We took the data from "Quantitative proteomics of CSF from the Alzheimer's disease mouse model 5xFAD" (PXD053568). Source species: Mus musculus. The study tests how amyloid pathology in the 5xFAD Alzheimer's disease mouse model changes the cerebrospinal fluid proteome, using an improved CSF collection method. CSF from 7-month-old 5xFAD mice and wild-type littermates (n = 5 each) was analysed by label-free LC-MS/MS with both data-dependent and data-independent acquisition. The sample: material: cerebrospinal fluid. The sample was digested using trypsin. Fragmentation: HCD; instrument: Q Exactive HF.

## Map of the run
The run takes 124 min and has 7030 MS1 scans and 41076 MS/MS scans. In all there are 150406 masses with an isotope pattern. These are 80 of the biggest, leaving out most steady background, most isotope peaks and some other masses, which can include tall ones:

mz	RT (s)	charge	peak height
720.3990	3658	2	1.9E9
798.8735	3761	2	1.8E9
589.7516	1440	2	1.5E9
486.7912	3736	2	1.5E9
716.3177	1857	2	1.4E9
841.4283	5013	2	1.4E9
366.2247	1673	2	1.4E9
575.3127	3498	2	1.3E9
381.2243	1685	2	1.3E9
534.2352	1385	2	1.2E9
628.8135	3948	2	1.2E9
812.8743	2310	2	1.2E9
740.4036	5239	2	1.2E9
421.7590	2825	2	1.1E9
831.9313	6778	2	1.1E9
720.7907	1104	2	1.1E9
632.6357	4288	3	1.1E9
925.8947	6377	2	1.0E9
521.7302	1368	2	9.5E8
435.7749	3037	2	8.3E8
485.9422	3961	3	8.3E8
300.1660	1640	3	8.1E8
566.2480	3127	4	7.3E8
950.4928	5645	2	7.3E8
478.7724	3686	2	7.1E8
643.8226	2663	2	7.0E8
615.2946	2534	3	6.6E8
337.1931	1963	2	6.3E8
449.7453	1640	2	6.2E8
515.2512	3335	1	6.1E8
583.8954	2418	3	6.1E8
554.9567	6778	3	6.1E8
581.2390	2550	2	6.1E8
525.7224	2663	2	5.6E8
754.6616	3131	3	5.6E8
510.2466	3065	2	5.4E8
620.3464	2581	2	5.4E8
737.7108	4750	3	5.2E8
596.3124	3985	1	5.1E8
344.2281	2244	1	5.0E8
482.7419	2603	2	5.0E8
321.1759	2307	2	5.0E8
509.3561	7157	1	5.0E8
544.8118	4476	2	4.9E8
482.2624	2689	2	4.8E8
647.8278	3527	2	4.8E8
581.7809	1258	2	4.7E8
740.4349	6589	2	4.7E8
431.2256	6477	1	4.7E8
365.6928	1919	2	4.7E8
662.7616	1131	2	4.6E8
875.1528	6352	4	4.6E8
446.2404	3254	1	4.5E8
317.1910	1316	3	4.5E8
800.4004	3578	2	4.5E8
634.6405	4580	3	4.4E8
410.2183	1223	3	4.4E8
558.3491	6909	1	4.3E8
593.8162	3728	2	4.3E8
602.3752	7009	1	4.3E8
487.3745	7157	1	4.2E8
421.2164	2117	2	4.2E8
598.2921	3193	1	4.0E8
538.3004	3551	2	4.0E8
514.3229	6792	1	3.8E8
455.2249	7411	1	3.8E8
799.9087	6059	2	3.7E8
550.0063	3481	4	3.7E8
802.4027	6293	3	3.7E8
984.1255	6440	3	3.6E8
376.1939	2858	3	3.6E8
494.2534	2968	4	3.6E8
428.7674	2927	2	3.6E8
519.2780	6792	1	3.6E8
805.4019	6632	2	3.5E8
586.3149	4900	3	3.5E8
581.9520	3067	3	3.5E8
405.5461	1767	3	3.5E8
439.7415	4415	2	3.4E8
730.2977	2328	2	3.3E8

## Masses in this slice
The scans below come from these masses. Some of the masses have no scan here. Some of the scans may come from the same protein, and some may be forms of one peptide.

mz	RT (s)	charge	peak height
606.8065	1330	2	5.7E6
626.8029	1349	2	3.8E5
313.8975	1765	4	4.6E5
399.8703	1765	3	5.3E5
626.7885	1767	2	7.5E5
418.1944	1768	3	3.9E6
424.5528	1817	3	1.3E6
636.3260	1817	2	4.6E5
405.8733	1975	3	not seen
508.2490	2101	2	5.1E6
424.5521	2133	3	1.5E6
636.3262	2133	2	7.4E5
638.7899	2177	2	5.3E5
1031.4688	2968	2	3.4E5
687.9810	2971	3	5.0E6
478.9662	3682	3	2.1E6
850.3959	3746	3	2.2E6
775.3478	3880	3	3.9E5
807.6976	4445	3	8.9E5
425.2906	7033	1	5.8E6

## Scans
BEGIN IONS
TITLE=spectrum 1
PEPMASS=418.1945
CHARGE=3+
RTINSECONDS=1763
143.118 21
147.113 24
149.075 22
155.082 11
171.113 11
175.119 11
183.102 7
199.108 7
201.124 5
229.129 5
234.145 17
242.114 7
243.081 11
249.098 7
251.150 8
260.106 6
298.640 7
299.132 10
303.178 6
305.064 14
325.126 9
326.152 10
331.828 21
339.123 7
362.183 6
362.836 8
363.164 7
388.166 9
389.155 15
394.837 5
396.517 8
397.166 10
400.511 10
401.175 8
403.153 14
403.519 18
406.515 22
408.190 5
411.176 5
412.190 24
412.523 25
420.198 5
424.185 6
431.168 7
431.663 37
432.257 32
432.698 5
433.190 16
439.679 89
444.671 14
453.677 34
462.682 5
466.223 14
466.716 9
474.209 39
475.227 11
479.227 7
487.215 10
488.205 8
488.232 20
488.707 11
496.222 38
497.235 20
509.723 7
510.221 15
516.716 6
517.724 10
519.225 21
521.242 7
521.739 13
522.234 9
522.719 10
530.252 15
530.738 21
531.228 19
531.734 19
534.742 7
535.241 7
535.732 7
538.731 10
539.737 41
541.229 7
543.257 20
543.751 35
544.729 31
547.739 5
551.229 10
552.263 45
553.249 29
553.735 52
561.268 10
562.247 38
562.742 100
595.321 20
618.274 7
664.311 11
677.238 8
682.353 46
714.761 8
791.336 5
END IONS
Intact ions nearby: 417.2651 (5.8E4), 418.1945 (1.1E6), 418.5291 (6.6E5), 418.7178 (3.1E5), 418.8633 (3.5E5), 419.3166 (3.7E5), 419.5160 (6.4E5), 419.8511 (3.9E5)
Shortlist:
#1 MQHLEQTLSK with a calcium ion in place of two protons (+37.947 Da); the site is not settled, probability 90%
Source protein: Alpha-1-antitrypsin 1-3 (Serpina1c, Q00896) (or a close relative)
Explained peaks: y1 +K = 147.113, y2 +S = 234.145, y8 2+ = 497.235, y8 3+ = 331.828, y9 2+ +Q = 561.268, b2 +MQ = 260.106, b3 +H = 397.166, b5 +LE[Cation:Ca] = 677.238, b5 2+ = 339.123, b6 2+ +Q = 403.153, b7 2+ +T = 453.677, b8 2+ +L = 510.221, b9 2+ +S = 553.735, y6-H2O 2+ = 363.164, y7-NH3 2+ = 420.198, y8-H2O 2+ = 488.232, y9-H2O 2+ = 552.263, b2-NH3 = 243.081, b7-H2O 2+ = 444.671, b9-H2O 2+ = 544.729, precursor-H2O 3+ = 412.190, precursor-NH3 3+ = 412.523

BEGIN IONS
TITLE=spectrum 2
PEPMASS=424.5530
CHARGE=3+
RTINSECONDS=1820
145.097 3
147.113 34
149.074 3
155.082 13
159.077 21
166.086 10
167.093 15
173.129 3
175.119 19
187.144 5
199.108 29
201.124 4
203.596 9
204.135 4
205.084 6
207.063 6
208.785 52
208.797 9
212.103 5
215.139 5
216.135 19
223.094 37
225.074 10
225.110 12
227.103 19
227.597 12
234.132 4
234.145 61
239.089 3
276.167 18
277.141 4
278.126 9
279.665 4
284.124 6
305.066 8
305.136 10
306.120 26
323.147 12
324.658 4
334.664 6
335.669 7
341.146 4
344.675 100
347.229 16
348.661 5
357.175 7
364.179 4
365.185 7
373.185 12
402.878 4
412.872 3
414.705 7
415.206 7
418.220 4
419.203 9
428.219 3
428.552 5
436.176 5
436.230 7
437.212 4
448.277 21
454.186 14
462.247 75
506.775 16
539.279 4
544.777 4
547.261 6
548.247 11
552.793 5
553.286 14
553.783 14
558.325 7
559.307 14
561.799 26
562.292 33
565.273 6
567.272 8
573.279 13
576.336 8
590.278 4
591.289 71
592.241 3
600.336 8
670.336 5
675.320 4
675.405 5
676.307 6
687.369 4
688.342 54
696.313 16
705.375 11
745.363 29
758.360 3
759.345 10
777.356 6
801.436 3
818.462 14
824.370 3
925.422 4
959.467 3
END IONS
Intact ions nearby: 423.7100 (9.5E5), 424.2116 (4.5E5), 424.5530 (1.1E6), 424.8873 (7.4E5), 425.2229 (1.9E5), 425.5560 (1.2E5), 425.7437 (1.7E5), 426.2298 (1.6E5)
Against scan 1, this peptide measures about 19.08 Da heavier. Recurring here: scan 1's y1 and y2. Moved by the same mass, divided by the ion's charge: scan 1's b5 to 696.313, b5 2+ to 348.661, y8 2+ to 506.775.
Shortlist:
#1 MQH[Carbamidomethyl]LEQTLSK, probability 85%
#2 another sequence or form, probability 15%
Source protein: Alpha-1-antitrypsin 1-3 (Serpina1c, Q00896) (or a close relative)
Explained peaks: y1 +K = 147.113, y2 +S = 234.145, y3 +L = 347.229, y4 +T = 448.277, y5 +Q = 576.336, y6 +E = 705.375, y7 +L = 818.462, y8 2+ +H[Carbamidomethyl] = 506.775, b3 +MQH[Carbamidomethyl] = 454.186, b3 2+ = 227.597, b4 +L = 567.272, b5 +E = 696.313, b5 2+ = 348.661, b6 +Q = 824.370, b7 +T = 925.422, y2-H2O = 216.135, y5-H2O = 558.325, y5-NH3 = 559.307, y5-H2O 2+ = 279.665, y6-H2O = 687.369, y7-NH3 = 801.436, y9-H2O 2+ = 561.799, y9-NH3 2+ = 562.292, b3-H2O = 436.176, a4 = 539.279, int H[Carbamidomethyl]LE-H2O = 419.203, int QH[Carbamidomethyl]L = 436.230, int H[Carbamidomethyl]LE = 437.212, int QH[Carbamidomethyl]LE = 565.273

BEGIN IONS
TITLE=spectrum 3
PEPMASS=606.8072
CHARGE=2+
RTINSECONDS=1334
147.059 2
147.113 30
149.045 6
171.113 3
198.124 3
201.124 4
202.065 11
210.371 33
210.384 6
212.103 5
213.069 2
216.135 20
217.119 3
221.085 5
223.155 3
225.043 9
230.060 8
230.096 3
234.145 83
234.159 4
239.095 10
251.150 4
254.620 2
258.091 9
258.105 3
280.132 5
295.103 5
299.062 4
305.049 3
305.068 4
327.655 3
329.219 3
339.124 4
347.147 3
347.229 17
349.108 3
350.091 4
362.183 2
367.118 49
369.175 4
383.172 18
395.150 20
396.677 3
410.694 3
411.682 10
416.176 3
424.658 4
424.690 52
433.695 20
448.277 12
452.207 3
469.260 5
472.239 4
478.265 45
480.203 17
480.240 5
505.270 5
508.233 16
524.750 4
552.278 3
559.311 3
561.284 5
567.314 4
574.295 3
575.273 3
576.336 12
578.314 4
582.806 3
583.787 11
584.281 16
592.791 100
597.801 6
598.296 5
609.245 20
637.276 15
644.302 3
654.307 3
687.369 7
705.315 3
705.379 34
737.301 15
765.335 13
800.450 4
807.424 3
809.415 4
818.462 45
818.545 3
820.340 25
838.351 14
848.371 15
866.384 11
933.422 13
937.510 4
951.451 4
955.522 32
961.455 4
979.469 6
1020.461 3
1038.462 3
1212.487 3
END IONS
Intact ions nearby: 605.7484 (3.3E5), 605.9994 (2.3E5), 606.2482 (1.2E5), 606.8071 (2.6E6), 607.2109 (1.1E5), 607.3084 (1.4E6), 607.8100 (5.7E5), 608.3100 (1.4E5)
Shortlist: unidentified

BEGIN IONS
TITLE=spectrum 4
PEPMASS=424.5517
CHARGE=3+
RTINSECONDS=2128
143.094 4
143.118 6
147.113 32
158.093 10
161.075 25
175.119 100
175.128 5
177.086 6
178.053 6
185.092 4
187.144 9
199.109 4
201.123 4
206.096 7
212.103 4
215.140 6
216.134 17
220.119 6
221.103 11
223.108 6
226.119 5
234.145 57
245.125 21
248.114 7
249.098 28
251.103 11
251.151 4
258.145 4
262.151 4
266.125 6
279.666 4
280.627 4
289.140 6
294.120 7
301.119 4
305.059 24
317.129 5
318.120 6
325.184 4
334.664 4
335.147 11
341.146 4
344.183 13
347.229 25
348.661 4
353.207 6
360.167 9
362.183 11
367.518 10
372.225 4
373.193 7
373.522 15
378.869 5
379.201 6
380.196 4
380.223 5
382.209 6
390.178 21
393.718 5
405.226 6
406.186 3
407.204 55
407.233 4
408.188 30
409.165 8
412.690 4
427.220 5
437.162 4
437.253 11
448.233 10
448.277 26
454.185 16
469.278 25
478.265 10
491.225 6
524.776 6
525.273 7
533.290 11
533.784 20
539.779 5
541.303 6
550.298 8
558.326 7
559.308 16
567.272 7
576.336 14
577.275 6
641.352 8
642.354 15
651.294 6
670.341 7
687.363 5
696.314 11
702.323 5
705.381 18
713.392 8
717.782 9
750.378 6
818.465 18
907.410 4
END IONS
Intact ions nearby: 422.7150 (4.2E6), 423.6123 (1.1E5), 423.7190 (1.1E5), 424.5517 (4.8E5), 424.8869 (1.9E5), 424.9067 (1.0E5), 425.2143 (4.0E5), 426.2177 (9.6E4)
The same precursor as scan 2, but 5 min later. A modification may sit on another residue here, which would move the fragments between the two sites. Shared peaks include that scan's b5 2+, y1, y2, y3, y4, y5, y6 and y7.
Shortlist:
#1 [Carbamidomethyl]-MQHLEQTLSK, probability 60%
#2 M[Carbamidomethyl]QHLEQTLSK, probability 10%
#3 another sequence or form, probability 30%
Source protein: Alpha-1-antitrypsin 1-3 (Serpina1c, Q00896) (or a close relative), if the peptide is right
Explained peaks (best match): y1 +K = 147.113, y2 +S = 234.145, y3 +L = 347.229, y4 +T = 448.277, y5 +Q = 576.336, y6 +E = 705.381, y7 +L = 818.465, y8 2+ +H = 478.265, b2 +[Carbamidomethyl]-MQ = 317.129, b3 +H = 454.185, b4 +L = 567.272, b5 +E = 696.314, b5 2+ = 348.661, b6 2+ +Q = 412.690, y2-H2O = 216.134, y5-H2O = 558.326, y5-NH3 = 559.308, y5-H2O 2+ = 279.666, y6-H2O = 687.363, y9-H2O 2+ = 533.290, y9-NH3 2+ = 533.784, b3-NH3 = 437.162, b7-H2O = 907.410, a1 = 161.075, int HLE-H2O = 362.183, int HLE = 380.196

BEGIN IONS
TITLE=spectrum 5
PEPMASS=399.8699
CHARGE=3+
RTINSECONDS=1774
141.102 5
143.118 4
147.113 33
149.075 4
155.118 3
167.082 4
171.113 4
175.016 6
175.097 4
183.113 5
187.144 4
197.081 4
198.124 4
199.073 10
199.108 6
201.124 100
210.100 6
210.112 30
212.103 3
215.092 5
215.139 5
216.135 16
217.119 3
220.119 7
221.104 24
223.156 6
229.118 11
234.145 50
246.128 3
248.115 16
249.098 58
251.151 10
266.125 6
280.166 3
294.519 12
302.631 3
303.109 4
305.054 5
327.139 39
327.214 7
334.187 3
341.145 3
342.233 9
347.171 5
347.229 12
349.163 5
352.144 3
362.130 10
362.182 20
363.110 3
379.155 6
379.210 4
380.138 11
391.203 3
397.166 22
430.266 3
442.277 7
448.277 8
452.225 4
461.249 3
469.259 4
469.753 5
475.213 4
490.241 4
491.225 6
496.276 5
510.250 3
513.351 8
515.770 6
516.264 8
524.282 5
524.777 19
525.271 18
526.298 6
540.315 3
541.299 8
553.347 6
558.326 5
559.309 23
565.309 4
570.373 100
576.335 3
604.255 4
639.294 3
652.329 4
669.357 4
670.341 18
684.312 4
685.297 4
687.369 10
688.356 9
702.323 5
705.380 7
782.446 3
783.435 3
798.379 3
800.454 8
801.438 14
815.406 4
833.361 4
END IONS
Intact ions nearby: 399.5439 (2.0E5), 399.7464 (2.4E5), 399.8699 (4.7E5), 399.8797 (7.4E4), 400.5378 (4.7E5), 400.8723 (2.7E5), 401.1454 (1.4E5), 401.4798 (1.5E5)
Against scan 2, this peptide measures about 74.05 Da lighter. The peaks in common include scan 2's y1, y2, y3 and y4. Moved by the same mass, divided by the ion's charge: scan 2's y8 2+ to 469.753.
Shortlist:
#1 MQHLEQ[Ammonia-loss]TLSK, probability 65%
#2 another sequence or form, probability 35%
Source protein: Alpha-1-antitrypsin 1-3 (Serpina1c, Q00896) (or a close relative), if the peptide is right
Explained peaks: y1 +K = 147.113, y2 +S = 234.145, y3 +L = 347.229, y4 +T = 448.277, y5 +Q[Ammonia-loss] = 559.309, y6 +E = 688.356, y7 +L = 801.438, y8 2+ +H = 469.753, b3 +MQH = 397.166, b4 +L = 510.250, b5 +E = 639.294, y2-H2O = 216.135, y2-NH3 = 217.119, y4-H2O = 430.266, y5-H2O = 541.299, y6-H2O = 670.341, y9-H2O 2+ = 524.777, y9-NH3 2+ = 525.271, b3-H2O = 379.155, b3-NH3 = 380.138, b7-H2O = 833.361, int QHL = 379.210, int HLEQ[Ammonia-loss] = 491.225

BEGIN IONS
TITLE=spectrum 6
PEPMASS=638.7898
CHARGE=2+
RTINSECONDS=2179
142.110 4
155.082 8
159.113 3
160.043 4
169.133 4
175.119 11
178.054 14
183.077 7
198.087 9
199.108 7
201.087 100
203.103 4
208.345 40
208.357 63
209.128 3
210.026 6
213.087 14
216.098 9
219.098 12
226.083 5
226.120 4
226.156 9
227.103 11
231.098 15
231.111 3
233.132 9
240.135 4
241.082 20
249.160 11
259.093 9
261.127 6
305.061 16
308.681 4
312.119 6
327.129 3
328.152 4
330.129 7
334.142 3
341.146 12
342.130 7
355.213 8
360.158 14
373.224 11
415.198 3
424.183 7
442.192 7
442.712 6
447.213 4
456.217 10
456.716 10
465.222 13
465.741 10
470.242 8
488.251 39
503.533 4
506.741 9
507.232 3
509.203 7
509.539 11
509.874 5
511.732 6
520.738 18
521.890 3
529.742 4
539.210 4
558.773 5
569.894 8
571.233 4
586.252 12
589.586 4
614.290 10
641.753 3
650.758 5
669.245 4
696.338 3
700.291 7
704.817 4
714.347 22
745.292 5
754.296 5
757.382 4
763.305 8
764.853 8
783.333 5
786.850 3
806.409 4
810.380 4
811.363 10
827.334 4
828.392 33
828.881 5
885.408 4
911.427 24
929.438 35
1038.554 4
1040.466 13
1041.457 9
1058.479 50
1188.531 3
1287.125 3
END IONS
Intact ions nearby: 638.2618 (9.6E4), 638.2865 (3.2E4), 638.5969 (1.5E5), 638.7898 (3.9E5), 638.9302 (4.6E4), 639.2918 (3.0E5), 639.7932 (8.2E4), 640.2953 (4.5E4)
Shortlist:
#1 KPFDPENTEEA, probability 99%
Source protein: Alpha-1-antitrypsin 1-3 (Serpina1c, Q00896) (or a close relative)
Explained peaks: y2 +EA = 219.098, b2 +KP = 226.156, b3 +F = 373.224, b4 +D = 488.251, b6 +PE = 714.347, b7 +N = 828.392, b8 +T = 929.438, b8 2+ = 465.222, b9 +E = 1058.479, b9 2+ = 529.742, y2-H2O = 201.087, y3-H2O = 330.129, b2-NH3 = 209.128, b3-H2O = 355.213, b4-H2O = 470.242, b6-H2O = 696.338, b7-H2O = 810.380, b7-NH3 = 811.363, b8-H2O = 911.427, b8-H2O 2+ = 456.217, b9-H2O = 1040.466, b9-NH3 = 1041.457, b9-H2O 2+ = 520.738, int NT-H2O = 198.087, int PE-CO = 199.108, int TE-CO = 203.103, int DP = 213.087, int NT = 216.098, int PE = 227.103, int TE = 231.098, int EE-H2O = 241.082, int EE = 259.093, int PEN = 341.146, int DPE = 342.130, int PFD = 360.158, int PENT = 442.192, int PENTE = 571.233, int PFDPE = 586.252, int PFDPEN = 700.291, b8-H2O 2+ isotope = 456.716

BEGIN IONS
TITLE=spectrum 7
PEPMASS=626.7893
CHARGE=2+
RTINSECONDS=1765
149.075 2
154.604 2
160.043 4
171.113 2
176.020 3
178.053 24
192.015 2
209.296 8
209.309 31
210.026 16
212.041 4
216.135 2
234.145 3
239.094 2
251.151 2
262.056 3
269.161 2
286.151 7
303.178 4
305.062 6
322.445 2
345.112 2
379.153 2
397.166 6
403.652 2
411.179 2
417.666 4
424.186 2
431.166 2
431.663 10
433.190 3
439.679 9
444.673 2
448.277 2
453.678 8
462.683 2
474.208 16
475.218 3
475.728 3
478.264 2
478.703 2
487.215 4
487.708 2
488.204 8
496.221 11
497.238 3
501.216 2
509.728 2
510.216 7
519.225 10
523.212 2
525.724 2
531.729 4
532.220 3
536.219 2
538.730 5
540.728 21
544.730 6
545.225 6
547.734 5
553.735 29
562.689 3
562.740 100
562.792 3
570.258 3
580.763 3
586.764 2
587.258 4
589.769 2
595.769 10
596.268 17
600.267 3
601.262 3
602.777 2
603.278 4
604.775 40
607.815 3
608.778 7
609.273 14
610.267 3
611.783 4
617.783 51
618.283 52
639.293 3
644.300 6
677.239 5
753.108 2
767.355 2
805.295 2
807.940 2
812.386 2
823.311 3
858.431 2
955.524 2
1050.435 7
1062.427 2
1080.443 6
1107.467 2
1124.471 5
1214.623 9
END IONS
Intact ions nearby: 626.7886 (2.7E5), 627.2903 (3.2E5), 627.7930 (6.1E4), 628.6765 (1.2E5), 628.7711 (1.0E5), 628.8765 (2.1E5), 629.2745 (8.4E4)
Shortlist:
#1 MQHLEQTLSK and a calcium ion in place of two protons (+37.947 Da), position not fixed by the fragments, probability 25%
#2 another sequence or form, probability 75%
Source protein: Alpha-1-antitrypsin 1-3 (Serpina1c, Q00896) (or a close relative), if the peptide is right
Explained peaks: y2 +SK = 234.145, y4 +TL = 448.277, y8 2+ = 497.238, b3 +MQH = 397.166, b5 +LE[Cation:Ca] = 677.239, b6 +Q = 805.295, b7 2+ +T = 453.678, b8 2+ +L = 510.216, b9 2+ +S = 553.735, y2-H2O = 216.135, b3-H2O = 379.153, b7-H2O 2+ = 444.673, b8-H2O 2+ = 501.216, b9-H2O 2+ = 544.730, b9-NH3 2+ = 545.225, precursor-H2O 2+ = 617.783, precursor-H2O 2+ isotope = 618.283

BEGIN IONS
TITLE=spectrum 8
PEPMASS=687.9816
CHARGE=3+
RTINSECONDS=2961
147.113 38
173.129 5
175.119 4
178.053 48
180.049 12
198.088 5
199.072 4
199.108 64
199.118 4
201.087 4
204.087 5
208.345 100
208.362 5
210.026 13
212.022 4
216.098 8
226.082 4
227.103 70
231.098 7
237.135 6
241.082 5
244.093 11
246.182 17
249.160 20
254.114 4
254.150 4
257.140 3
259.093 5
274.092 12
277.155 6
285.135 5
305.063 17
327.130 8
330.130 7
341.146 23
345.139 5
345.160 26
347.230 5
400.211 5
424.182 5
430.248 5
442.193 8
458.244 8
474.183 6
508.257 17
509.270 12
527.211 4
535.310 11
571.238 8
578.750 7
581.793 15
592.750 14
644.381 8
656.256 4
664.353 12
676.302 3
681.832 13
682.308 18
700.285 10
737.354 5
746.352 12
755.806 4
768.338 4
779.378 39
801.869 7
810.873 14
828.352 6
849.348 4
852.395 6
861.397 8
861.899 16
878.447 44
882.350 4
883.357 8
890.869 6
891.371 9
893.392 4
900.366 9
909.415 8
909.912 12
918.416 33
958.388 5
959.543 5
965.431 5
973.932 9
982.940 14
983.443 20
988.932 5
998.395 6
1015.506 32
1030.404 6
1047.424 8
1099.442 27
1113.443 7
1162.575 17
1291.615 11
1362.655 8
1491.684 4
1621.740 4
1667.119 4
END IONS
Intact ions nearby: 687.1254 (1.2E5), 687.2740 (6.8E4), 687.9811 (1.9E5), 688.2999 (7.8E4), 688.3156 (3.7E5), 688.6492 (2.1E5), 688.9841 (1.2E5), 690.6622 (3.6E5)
Shortlist:
#1 PENTEEAEFHVDESTTVK, probability 99%
Source protein: Alpha-1-antitrypsin 1-3 (Serpina1c, Q00896) (or a close relative)
Explained peaks: y1 +K = 147.113, y2 +V = 246.182, y3 +T = 347.230, y5 +ST = 535.310, y6 +E = 664.353, y7 +D = 779.378, y8 +V = 878.447, y9 +H = 1015.506, y9 2+ = 508.257, y10 +F = 1162.575, y10 2+ = 581.793, y11 +E = 1291.615, y12 +A = 1362.655, y12 2+ = 681.832, y13 +E = 1491.684, y13 2+ = 746.352, y14 2+ +E = 810.873, y15 2+ +T = 861.397, y16 2+ +N = 918.416, y17 2+ +E = 982.940, b2 +PE = 227.103, b3 +N = 341.146, b4 +T = 442.193, b5 +E = 571.238, b6 +E = 700.285, b8 +AE = 900.366, b9 +F = 1047.424, b10 2+ +H = 592.750, y13-H2O 2+ = 737.354, y14-H2O 2+ = 801.869, y15-H2O 2+ = 852.395, y16-H2O 2+ = 909.415, y16-NH3 2+ = 909.912, y17-H2O 2+ = 973.932, b4-H2O = 424.182, b8-H2O = 882.350, b9-NH3 = 1030.404, b13-NH3 2+ = 755.806, b15-H2O 2+ = 849.348, a2 = 199.108, precursor-NH3 3+ = 682.308, int NT-H2O = 198.088, int EA = 201.087, int NT = 216.098, int EN-H2O = 226.082, int TE = 231.098, int HV = 237.135, int EE-H2O = 241.082, int EN = 244.093, int FH-CO = 257.140, int EE = 259.093, int FH = 285.135, int ENT-H2O = 327.130, int EEA = 330.130, int ENT = 345.139, int ENTE = 474.183, y17 2+ isotope = 983.443

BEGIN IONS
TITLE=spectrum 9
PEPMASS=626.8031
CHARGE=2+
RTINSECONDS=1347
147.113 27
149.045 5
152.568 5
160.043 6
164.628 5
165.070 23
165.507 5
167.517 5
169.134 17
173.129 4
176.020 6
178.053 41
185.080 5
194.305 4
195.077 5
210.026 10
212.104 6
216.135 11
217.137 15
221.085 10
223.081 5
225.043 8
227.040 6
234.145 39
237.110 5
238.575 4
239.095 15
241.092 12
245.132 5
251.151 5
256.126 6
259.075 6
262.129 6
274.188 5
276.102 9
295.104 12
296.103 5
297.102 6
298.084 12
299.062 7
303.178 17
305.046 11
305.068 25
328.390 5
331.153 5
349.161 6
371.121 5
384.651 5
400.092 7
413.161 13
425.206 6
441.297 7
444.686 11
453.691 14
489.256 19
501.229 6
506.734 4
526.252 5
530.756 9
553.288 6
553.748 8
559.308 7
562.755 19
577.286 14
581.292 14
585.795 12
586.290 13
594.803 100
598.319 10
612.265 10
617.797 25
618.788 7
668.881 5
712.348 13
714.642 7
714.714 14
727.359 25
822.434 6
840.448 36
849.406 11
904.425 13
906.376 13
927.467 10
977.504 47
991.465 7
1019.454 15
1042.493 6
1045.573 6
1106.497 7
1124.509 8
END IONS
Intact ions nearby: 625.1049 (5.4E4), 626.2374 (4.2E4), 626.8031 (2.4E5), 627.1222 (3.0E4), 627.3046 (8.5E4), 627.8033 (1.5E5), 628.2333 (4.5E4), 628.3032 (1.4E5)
Against scan 2, the neutral mass is about 19.05 Da lighter. Recurring here: that scan's y1 and y2. Moved by the same mass: that scan's b7 to 906.376.
Shortlist:
#1 M[Oxidation]QHLEQTLSK and a sodium ion in place of a proton (+21.982 Da), position not fixed by the fragments, probability 90%
Source protein: Alpha-1-antitrypsin 1-3 (Serpina1c, Q00896) (or a close relative)
Explained peaks: y1 +K = 147.113, y2 +S = 234.145, y6 = 727.359, y7 +L = 840.448, y8 +H = 977.504, y8 2+ = 489.256, y9 2+ +Q = 553.288, b2 +M[Oxidation]Q = 276.102, b3 +H = 413.161, b7 = 906.376, b7 2+ = 453.691, b8 +L = 1019.454, b9 +S = 1106.497, b9 2+ = 553.748, y2-H2O = 216.135, y5-NH3 = 559.308, y7-H2O = 822.434, b2-CH4SO = 212.104, b2-NH3 = 259.075, b3-CH4SO = 349.161, b7-H2O 2+ = 444.686, b8-H2O 2+ = 501.229, b9-CH4SO = 1042.493, a8 = 991.465, precursor-CH4SO 2+ = 594.803, precursor-H2O 2+ = 617.797

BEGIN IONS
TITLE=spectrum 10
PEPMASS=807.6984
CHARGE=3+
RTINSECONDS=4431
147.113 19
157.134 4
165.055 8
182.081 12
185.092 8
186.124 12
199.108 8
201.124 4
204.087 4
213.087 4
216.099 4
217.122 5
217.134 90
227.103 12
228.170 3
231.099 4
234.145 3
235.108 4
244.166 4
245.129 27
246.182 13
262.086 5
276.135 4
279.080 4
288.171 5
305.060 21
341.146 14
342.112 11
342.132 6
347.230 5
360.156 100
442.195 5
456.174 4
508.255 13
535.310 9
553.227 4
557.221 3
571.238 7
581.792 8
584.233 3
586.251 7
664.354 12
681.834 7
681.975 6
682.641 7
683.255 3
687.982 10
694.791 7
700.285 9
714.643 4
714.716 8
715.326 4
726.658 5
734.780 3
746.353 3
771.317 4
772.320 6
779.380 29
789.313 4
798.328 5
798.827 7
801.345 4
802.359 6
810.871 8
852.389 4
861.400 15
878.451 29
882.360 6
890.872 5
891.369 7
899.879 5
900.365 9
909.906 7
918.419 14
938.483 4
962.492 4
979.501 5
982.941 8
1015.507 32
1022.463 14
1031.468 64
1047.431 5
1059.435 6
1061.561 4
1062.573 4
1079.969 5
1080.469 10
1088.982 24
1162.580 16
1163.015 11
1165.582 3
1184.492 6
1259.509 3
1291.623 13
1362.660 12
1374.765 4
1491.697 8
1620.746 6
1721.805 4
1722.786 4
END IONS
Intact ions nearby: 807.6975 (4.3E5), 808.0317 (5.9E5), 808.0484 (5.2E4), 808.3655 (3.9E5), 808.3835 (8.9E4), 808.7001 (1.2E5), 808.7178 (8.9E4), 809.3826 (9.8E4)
Relative to scan 8, the neutral mass is about 359.15 Da heavier. The peaks in common include that scan's y12, y12 2+, y13, y13 2+, y14 2+, y15 2+, y16 2+ and y17 2+. Moved by the same mass, divided by the ion's charge: that scan's b2 to 586.251 (b5 here), b4 to 801.345 (b7 here), b6 to 1059.435 (b9 here), b8 to 1259.509 (b11 here), b10 2+ to 772.320 (b13 2+ here).
Shortlist:
#1 PFDPENTEEAEFHVDESTTVK, probability 99%
Source protein: Alpha-1-antitrypsin 1-3 (Serpina1c, Q00896) (or a close relative)
Explained peaks: y1 +K = 147.113, y2 +V = 246.182, y3 +T = 347.230, y5 +ST = 535.310, y6 +E = 664.354, y7 +D = 779.380, y8 +V = 878.451, y9 +H = 1015.507, y9 2+ = 508.255, y10 +F = 1162.580, y10 2+ = 581.792, y11 +E = 1291.623, y12 +A = 1362.660, y12 2+ = 681.834, y13 +E = 1491.697, y13 2+ = 746.353, y14 +E = 1620.746, y14 2+ = 810.871, y15 +T = 1721.805, y15 2+ = 861.400, y16 2+ +N = 918.419, y17 2+ +E = 982.941, y18 2+ +P = 1031.468, y18 3+ = 687.982, y19 2+ +D = 1088.982, b2 +PF = 245.129, b3 +D = 360.156, b5 +PE = 586.251, b7 +NT = 801.345, b9 +EE = 1059.435, b11 +AE = 1259.509, b13 2+ +FH = 772.320, y2-H2O = 228.170, y14-NH3 2+ = 802.359, y15-H2O 2+ = 852.389, y16-NH3 2+ = 909.906, y18-H2O 2+ = 1022.463, y19-H2O 2+ = 1079.969, y19-NH3 2+ = 1080.469, a2 = 217.134, int DP-CO = 185.092, int PE-CO = 199.108, int TV = 201.124, int DP = 213.087, int NT = 216.099, int PE = 227.103, int TE = 231.099, int PEN = 341.146, int DPE = 342.132, int PENT = 442.195, int DPEN = 456.174, int PENTE = 571.238, int PENTEE = 700.285

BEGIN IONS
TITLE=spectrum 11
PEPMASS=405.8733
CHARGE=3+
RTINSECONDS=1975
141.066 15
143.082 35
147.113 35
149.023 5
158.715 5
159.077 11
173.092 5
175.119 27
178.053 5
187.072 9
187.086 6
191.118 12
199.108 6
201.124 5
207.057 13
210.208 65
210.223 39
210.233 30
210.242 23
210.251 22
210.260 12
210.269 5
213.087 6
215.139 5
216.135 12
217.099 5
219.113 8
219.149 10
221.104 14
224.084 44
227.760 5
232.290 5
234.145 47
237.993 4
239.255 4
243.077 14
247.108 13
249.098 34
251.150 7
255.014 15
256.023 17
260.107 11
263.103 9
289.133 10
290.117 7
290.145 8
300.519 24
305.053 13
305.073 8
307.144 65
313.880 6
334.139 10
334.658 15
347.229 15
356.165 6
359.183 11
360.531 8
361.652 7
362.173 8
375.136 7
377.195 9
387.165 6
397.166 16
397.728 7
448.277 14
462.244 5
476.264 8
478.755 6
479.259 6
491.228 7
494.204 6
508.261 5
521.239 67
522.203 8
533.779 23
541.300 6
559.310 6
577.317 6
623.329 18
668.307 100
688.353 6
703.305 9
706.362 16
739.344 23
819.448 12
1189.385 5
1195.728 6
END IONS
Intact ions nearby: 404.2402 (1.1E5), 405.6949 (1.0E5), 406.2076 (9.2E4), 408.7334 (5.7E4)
Against scan 2, this peptide measures about 56.04 Da lighter. Shared peaks include scan 2's y1, y2, y3 and y4. Shifted by that mass, divided by the ion's charge: that scan's y8 2+ to 478.755.
Shortlist:
#1 MQHLEQ[Deamidated]TLSK, probability 99%
Source protein: Alpha-1-antitrypsin 1-3 (Serpina1c, Q00896) (or a close relative)
Explained peaks: y1 +K = 147.113, y2 +S = 234.145, y3 +L = 347.229, y4 +T = 448.277, y5 +Q[Deamidated] = 577.317, y6 +E = 706.362, y7 +L = 819.448, y8 2+ +H = 478.755, b2 +MQ = 260.107, b3 +H = 397.166, y2-H2O = 216.135, y5-H2O = 559.310, y6-H2O = 688.353, y9-H2O 2+ = 533.779, b2-NH3 = 243.077, y8 2+ isotope = 479.259

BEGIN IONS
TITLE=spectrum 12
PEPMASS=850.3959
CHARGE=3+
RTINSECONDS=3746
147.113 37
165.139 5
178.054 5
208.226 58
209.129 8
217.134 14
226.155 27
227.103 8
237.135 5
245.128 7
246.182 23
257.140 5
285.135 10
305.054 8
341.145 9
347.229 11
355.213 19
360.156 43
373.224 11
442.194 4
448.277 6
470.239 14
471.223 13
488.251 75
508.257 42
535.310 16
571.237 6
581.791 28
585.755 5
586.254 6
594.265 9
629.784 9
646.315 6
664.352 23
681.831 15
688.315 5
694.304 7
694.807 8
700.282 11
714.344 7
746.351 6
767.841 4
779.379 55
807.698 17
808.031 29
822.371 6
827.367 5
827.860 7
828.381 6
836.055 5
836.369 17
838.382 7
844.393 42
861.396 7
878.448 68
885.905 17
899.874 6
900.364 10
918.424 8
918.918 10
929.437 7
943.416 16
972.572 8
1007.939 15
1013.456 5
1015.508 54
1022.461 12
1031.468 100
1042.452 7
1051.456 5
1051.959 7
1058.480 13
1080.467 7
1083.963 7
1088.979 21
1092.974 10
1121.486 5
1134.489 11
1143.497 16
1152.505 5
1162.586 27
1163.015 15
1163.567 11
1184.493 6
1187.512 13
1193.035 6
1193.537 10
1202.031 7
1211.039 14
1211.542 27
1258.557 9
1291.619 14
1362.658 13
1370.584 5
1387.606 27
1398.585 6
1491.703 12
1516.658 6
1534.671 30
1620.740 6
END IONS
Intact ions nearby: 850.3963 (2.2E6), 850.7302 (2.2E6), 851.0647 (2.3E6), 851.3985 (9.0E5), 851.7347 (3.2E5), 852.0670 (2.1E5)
Relative to scan 10, this peptide measures about 128.09 Da heavier. The peaks in common include that scan's y12 2+, y13, y13 2+, y14, y15 2+, y16 2+, y18 2+ and y19 2+. Moved by the same mass: that scan's b2 to 373.224 (b3 here), b3 to 488.251 (b4 here), b5 to 714.344 (b6 here), b7 to 929.437 (b8 here), b11 to 1387.606 (b12 here).
Shortlist:
#1 KPFDPENTEEAEFHVDESTTVK, probability 99%
Source protein: Alpha-1-antitrypsin 1-3 (Serpina1c, Q00896) (or a close relative)
Explained peaks: y1 +K = 147.113, y2 +V = 246.182, y3 +T = 347.229, y4 +T = 448.277, y5 +S = 535.310, y6 +E = 664.352, y7 +D = 779.379, y8 +V = 878.448, y9 +H = 1015.508, y9 2+ = 508.257, y10 +F = 1162.586, y10 2+ = 581.791, y11 +E = 1291.619, y11 2+ = 646.315, y12 +A = 1362.658, y12 2+ = 681.831, y13 +E = 1491.703, y13 2+ = 746.351, y14 +E = 1620.740, y15 2+ +T = 861.396, y16 2+ +N = 918.424, y18 2+ +PE = 1031.468, y19 2+ +D = 1088.979, y21 2+ +PF = 1211.039, y21 3+ = 807.698, b2 +KP = 226.155, b3 +F = 373.224, b4 +D = 488.251, b6 +PE = 714.344, b8 +NT = 929.437, b9 +E = 1058.480, b10 2+ +E = 594.265, b11 +A = 1258.557, b11 2+ = 629.784, b12 +E = 1387.606, b12 2+ = 694.304, b13 +F = 1534.671, b13 2+ = 767.841, b14 2+ +H = 836.369, b15 2+ +V = 885.905, b16 2+ +D = 943.416, b17 2+ +E = 1007.939, b18 2+ +S = 1051.456, b20 2+ +TT = 1152.505, b21 2+ +V = 1202.031, y18-H2O 2+ = 1022.461, y19-NH3 2+ = 1080.467, b2-NH3 = 209.129, b3-H2O = 355.213, b4-H2O = 470.239, b4-NH3 = 471.223, b10-NH3 2+ = 585.755, b12-NH3 = 1370.584, b13-H2O = 1516.658, b14-H2O 2+ = 827.367, b14-NH3 2+ = 827.860, b18-H2O 2+ = 1042.452, b19-H2O 2+ = 1092.974, b20-H2O 2+ = 1143.497, b21-H2O 2+ = 1193.035, precursor-H2O 3+ = 844.393, int PF-CO = 217.134, int PE = 227.103, int HV = 237.135, int PF = 245.128, int FH-CO = 257.140, int FH = 285.135, int PEN = 341.145, int PFD = 360.156, int PENT = 442.194, int PENTE = 571.237, int PFDPE = 586.254, int PENTEE = 700.282, b12 2+ isotope = 694.807, y21 3+ isotope = 808.031, y16 2+ isotope = 918.918, b18 2+ isotope = 1051.959, b21-H2O 2+ isotope = 1193.537, y21 2+ isotope = 1211.542

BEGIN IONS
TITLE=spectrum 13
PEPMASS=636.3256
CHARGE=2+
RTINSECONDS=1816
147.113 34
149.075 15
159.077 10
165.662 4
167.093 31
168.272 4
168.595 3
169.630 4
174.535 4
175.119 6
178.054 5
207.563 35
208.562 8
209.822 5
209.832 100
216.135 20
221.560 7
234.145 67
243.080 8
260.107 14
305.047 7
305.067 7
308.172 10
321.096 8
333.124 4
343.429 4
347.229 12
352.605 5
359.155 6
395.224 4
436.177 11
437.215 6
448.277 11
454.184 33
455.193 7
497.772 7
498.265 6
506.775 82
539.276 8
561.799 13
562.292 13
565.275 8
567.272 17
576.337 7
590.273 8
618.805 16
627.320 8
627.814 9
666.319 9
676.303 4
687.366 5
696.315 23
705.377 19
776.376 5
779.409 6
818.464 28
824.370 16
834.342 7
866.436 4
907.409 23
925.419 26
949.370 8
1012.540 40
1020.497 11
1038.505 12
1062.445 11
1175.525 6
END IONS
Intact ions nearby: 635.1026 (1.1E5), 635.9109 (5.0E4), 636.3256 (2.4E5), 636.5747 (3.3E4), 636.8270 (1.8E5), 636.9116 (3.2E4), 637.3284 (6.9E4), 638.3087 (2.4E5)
Same neutral mass as scan 2, in a different charge state and at about the same time. Shared peaks include that scan's y1, y2, y3, y4, y5, y6, y7 and y8 2+.
Shortlist:
#1 MQH[Carbamidomethyl]LEQTLSK, probability 90%
Source protein: Alpha-1-antitrypsin 1-3 (Serpina1c, Q00896) (or a close relative)
Explained peaks: y1 +K = 147.113, y2 +S = 234.145, y3 +L = 347.229, y4 +T = 448.277, y5 +Q = 576.337, y6 +E = 705.377, y7 +L = 818.464, y8 +H[Carbamidomethyl] = 1012.540, y8 2+ = 506.775, b2 +MQ = 260.107, b3 +H[Carbamidomethyl] = 454.184, b4 +L = 567.272, b5 +E = 696.315, b6 +Q = 824.370, b7 +T = 925.419, b8 +L = 1038.505, y2-H2O = 216.135, y6-H2O = 687.366, y8-H2O 2+ = 497.772, y8-NH3 2+ = 498.265, y9-H2O 2+ = 561.799, y9-NH3 2+ = 562.292, b2-NH3 = 243.080, b3-H2O = 436.177, b7-H2O = 907.409, b8-H2O = 1020.497, a4 = 539.276, precursor-H2O 2+ = 627.320, precursor-NH3 2+ = 627.814, int H[Carbamidomethyl]L = 308.172, int EQT = 359.155, int H[Carbamidomethyl]LE = 437.215, int QH[Carbamidomethyl]LE = 565.275

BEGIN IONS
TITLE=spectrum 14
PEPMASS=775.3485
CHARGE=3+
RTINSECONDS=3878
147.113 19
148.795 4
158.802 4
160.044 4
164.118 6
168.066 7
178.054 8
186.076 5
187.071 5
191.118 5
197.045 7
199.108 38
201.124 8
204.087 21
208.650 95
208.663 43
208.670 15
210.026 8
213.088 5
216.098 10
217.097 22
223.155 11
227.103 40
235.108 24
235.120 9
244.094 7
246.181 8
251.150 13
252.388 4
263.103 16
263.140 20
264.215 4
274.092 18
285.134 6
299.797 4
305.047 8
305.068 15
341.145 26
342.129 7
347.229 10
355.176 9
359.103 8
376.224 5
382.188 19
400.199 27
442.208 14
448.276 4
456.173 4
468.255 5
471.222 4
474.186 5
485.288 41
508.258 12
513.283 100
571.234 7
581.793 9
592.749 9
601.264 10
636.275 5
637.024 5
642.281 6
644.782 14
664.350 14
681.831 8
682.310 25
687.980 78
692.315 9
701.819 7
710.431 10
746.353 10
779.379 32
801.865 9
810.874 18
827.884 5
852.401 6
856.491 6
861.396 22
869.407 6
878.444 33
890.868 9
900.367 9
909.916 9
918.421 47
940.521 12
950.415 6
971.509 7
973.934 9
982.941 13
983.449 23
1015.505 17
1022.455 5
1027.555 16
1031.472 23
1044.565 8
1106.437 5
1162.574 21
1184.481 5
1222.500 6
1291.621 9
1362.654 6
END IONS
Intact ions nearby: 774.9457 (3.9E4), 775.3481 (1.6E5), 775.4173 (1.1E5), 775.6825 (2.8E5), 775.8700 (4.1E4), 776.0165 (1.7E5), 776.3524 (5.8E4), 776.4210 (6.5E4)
Relative to scan 10, the neutral mass is about 97.05 Da lighter. Recurring here: that scan's y12 2+, y13 2+, y14 2+, y15 2+, y16 2+, y17 2+, y18 2+ and y18 3+. Shifted by that mass: scan 10's b3 to 263.103 (b2 here).
Shortlist:
#1 FDPENTEEAEFHVDESTTVK, probability 99%
Source protein: Alpha-1-antitrypsin 1-3 (Serpina1c, Q00896) (or a close relative)
Explained peaks: y1 +K = 147.113, y2 +V = 246.181, y3 +T = 347.229, y4 +T = 448.276, y6 +ES = 664.350, y7 +D = 779.379, y8 +V = 878.444, y9 +H = 1015.505, y9 2+ = 508.258, y10 +F = 1162.574, y10 2+ = 581.793, y11 +E = 1291.621, y12 +A = 1362.654, y12 2+ = 681.831, y13 2+ +E = 746.353, y14 2+ +E = 810.874, y15 2+ +T = 861.396, y16 2+ +N = 918.421, y17 2+ +E = 982.941, y18 2+ +P = 1031.472, y18 3+ = 687.980, b2 +FD = 263.103, y14-H2O 2+ = 801.865, y15-H2O 2+ = 852.401, y17-H2O 2+ = 973.934, y18-H2O 2+ = 1022.455, a2 = 235.108, int PEN = 341.145, int DPE = 342.129, int DPEN = 456.173, int ENTE = 474.186, int PENTE = 571.234, y17 2+ isotope = 983.449

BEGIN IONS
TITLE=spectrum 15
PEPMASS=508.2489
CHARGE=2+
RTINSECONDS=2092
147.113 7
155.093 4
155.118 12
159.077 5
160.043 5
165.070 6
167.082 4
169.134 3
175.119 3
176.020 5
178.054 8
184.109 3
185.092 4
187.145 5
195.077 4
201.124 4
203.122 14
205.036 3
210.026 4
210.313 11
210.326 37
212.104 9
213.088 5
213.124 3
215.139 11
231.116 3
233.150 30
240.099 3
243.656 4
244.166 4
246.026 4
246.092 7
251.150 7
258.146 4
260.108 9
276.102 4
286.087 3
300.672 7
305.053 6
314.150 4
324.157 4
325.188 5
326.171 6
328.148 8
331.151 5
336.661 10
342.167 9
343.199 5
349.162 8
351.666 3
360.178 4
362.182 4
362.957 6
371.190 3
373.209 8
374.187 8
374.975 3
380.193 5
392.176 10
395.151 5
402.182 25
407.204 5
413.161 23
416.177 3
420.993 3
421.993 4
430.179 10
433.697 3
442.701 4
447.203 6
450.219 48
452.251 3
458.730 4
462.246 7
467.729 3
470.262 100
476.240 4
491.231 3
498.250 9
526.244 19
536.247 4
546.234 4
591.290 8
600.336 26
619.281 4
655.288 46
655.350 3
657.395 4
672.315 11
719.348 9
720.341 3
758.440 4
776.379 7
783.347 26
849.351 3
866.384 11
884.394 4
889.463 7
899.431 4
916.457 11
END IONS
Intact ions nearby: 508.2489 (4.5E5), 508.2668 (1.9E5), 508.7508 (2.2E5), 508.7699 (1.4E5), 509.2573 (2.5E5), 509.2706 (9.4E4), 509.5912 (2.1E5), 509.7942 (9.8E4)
Shortlist:
#1 M[Oxidation]QHLEQTL, probability 95%
Source protein: Alpha-1-antitrypsin 1-3 (Serpina1c, Q00896) (or a close relative)
Explained peaks: y2 +TL = 233.150, b2 +M[Oxidation]Q = 276.102, b3 +H = 413.161, b4 +L = 526.244, b5 +E = 655.288, b5 2+ = 328.148, b6 +Q = 783.347, b6 2+ = 392.176, b7 +T = 884.394, b7 2+ = 442.701, y2-H2O = 215.139, y3-H2O = 343.199, b2-CH4SO = 212.104, b3-CH4SO = 349.162, b3-H2O = 395.151, b4-CH4SO = 462.246, b5-CH4SO = 591.290, b6-CH4SO = 719.348, b7-H2O = 866.384, b7-H2O 2+ = 433.697, a4 = 498.250, int HLE-H2O = 362.182, int HLE = 380.193

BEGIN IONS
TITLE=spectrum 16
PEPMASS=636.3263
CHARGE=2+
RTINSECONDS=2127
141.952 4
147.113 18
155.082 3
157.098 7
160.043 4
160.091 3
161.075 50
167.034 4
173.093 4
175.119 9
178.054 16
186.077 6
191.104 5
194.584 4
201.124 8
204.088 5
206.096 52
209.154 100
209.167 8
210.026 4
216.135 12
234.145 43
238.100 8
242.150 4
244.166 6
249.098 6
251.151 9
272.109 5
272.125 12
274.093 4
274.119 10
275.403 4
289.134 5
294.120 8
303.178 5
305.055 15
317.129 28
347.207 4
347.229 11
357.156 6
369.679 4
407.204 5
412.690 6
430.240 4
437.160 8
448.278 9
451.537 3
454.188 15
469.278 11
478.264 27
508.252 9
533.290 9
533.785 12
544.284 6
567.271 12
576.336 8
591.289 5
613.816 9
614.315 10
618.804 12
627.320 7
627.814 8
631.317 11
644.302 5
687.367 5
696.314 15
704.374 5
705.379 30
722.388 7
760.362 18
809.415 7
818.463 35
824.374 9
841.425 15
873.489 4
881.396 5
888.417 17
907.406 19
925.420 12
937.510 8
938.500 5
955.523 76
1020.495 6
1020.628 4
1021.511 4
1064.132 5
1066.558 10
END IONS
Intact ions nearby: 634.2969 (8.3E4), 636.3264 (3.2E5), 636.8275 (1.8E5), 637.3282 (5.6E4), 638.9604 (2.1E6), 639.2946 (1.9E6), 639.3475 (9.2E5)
The same neutral mass as scan 2, in a different charge state, but 5 min later. A modification may sit on another residue here, which would move the fragments between the two sites. Shared peaks include that scan's b7, y1, y2, y3, y4, y5, y6 and y7.
Shortlist:
#1 [Carbamidomethyl]-MQHLEQTLSK, probability 70%
#2 another sequence or form, probability 30%
Source protein: Alpha-1-antitrypsin 1-3 (Serpina1c, Q00896) (or a close relative), if the peptide is right
Explained peaks: y1 +K = 147.113, y2 +S = 234.145, y3 +L = 347.229, y4 +T = 448.278, y5 +Q = 576.336, y6 +E = 705.379, y7 +L = 818.463, y8 +H = 955.523, y8 2+ = 478.264, b2 +[Carbamidomethyl]-MQ = 317.129, b3 +H = 454.188, b4 +L = 567.271, b5 +E = 696.314, b6 +Q = 824.374, b6 2+ = 412.690, b7 +T = 925.420, y2-H2O = 216.135, y6-H2O = 687.367, y8-H2O = 937.510, y8-NH3 = 938.500, y9-NH3 = 1066.558, y9-H2O 2+ = 533.290, y9-NH3 2+ = 533.785, b3-NH3 = 437.160, b7-H2O = 907.406, b8-H2O = 1020.495, a1 = 161.075, a2 = 289.134, precursor-H2O 2+ = 627.320, precursor-NH3 2+ = 627.814, int LS = 201.124, int HL = 251.151, int QHLE = 508.252

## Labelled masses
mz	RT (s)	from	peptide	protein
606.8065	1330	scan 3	no label	-
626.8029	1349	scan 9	M[Oxidation]QHLEQTLSK, carrying a sodium ion in place of a proton (+21.982 Da) at an undetermined site	Serpina1c (or a close relative)
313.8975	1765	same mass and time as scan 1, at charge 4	MQHLEQTLSK, carrying a calcium ion in place of two protons (+37.947 Da) at an undetermined site	Serpina1c (or a close relative)
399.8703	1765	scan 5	MQHLEQ[Ammonia-loss]TLSK (uncertain)	Serpina1c (or a close relative), if the peptide is right
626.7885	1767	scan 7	MQHLEQTLSK + a calcium ion in place of two protons (+37.947 Da) (site open) (only a guess)	Serpina1c (or a close relative), if the peptide is right
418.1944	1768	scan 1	MQHLEQTLSK with a calcium ion in place of two protons (+37.947 Da) (unlocalised)	Serpina1c (or a close relative)
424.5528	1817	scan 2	MQH[Carbamidomethyl]LEQTLSK	Serpina1c (or a close relative)
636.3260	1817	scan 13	MQH[Carbamidomethyl]LEQTLSK	Serpina1c (or a close relative)
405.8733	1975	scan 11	MQHLEQ[Deamidated]TLSK	Serpina1c (or a close relative)
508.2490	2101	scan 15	M[Oxidation]QHLEQTL	Serpina1c (or a close relative)
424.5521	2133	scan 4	[Carbamidomethyl]-MQHLEQTLSK (uncertain)	Serpina1c (or a close relative), if the peptide is right
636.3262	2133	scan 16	[Carbamidomethyl]-MQHLEQTLSK (uncertain)	Serpina1c (or a close relative), if the peptide is right
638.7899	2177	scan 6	KPFDPENTEEA	Serpina1c (or a close relative)
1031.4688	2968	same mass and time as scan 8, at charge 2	PENTEEAEFHVDESTTVK	Serpina1c (or a close relative)
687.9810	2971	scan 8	PENTEEAEFHVDESTTVK	Serpina1c (or a close relative)
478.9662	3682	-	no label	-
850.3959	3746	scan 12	KPFDPENTEEAEFHVDESTTVK	Serpina1c (or a close relative)
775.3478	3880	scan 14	FDPENTEEAEFHVDESTTVK	Serpina1c (or a close relative)
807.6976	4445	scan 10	PFDPENTEEAEFHVDESTTVK	Serpina1c (or a close relative)
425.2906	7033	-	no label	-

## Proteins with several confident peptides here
- Scans 1, 2, 6, 8, 9, 10, 11, 12, 13, 14 and 15: 7 peptides of Alpha-1-antitrypsin 1-3 (Serpina1c, Q00896). These scans cover residues 214-235 and 278-287 of its 412 residues. Each could also come from a close relative. Scans 4, 5, 7 and 16 may belong here too.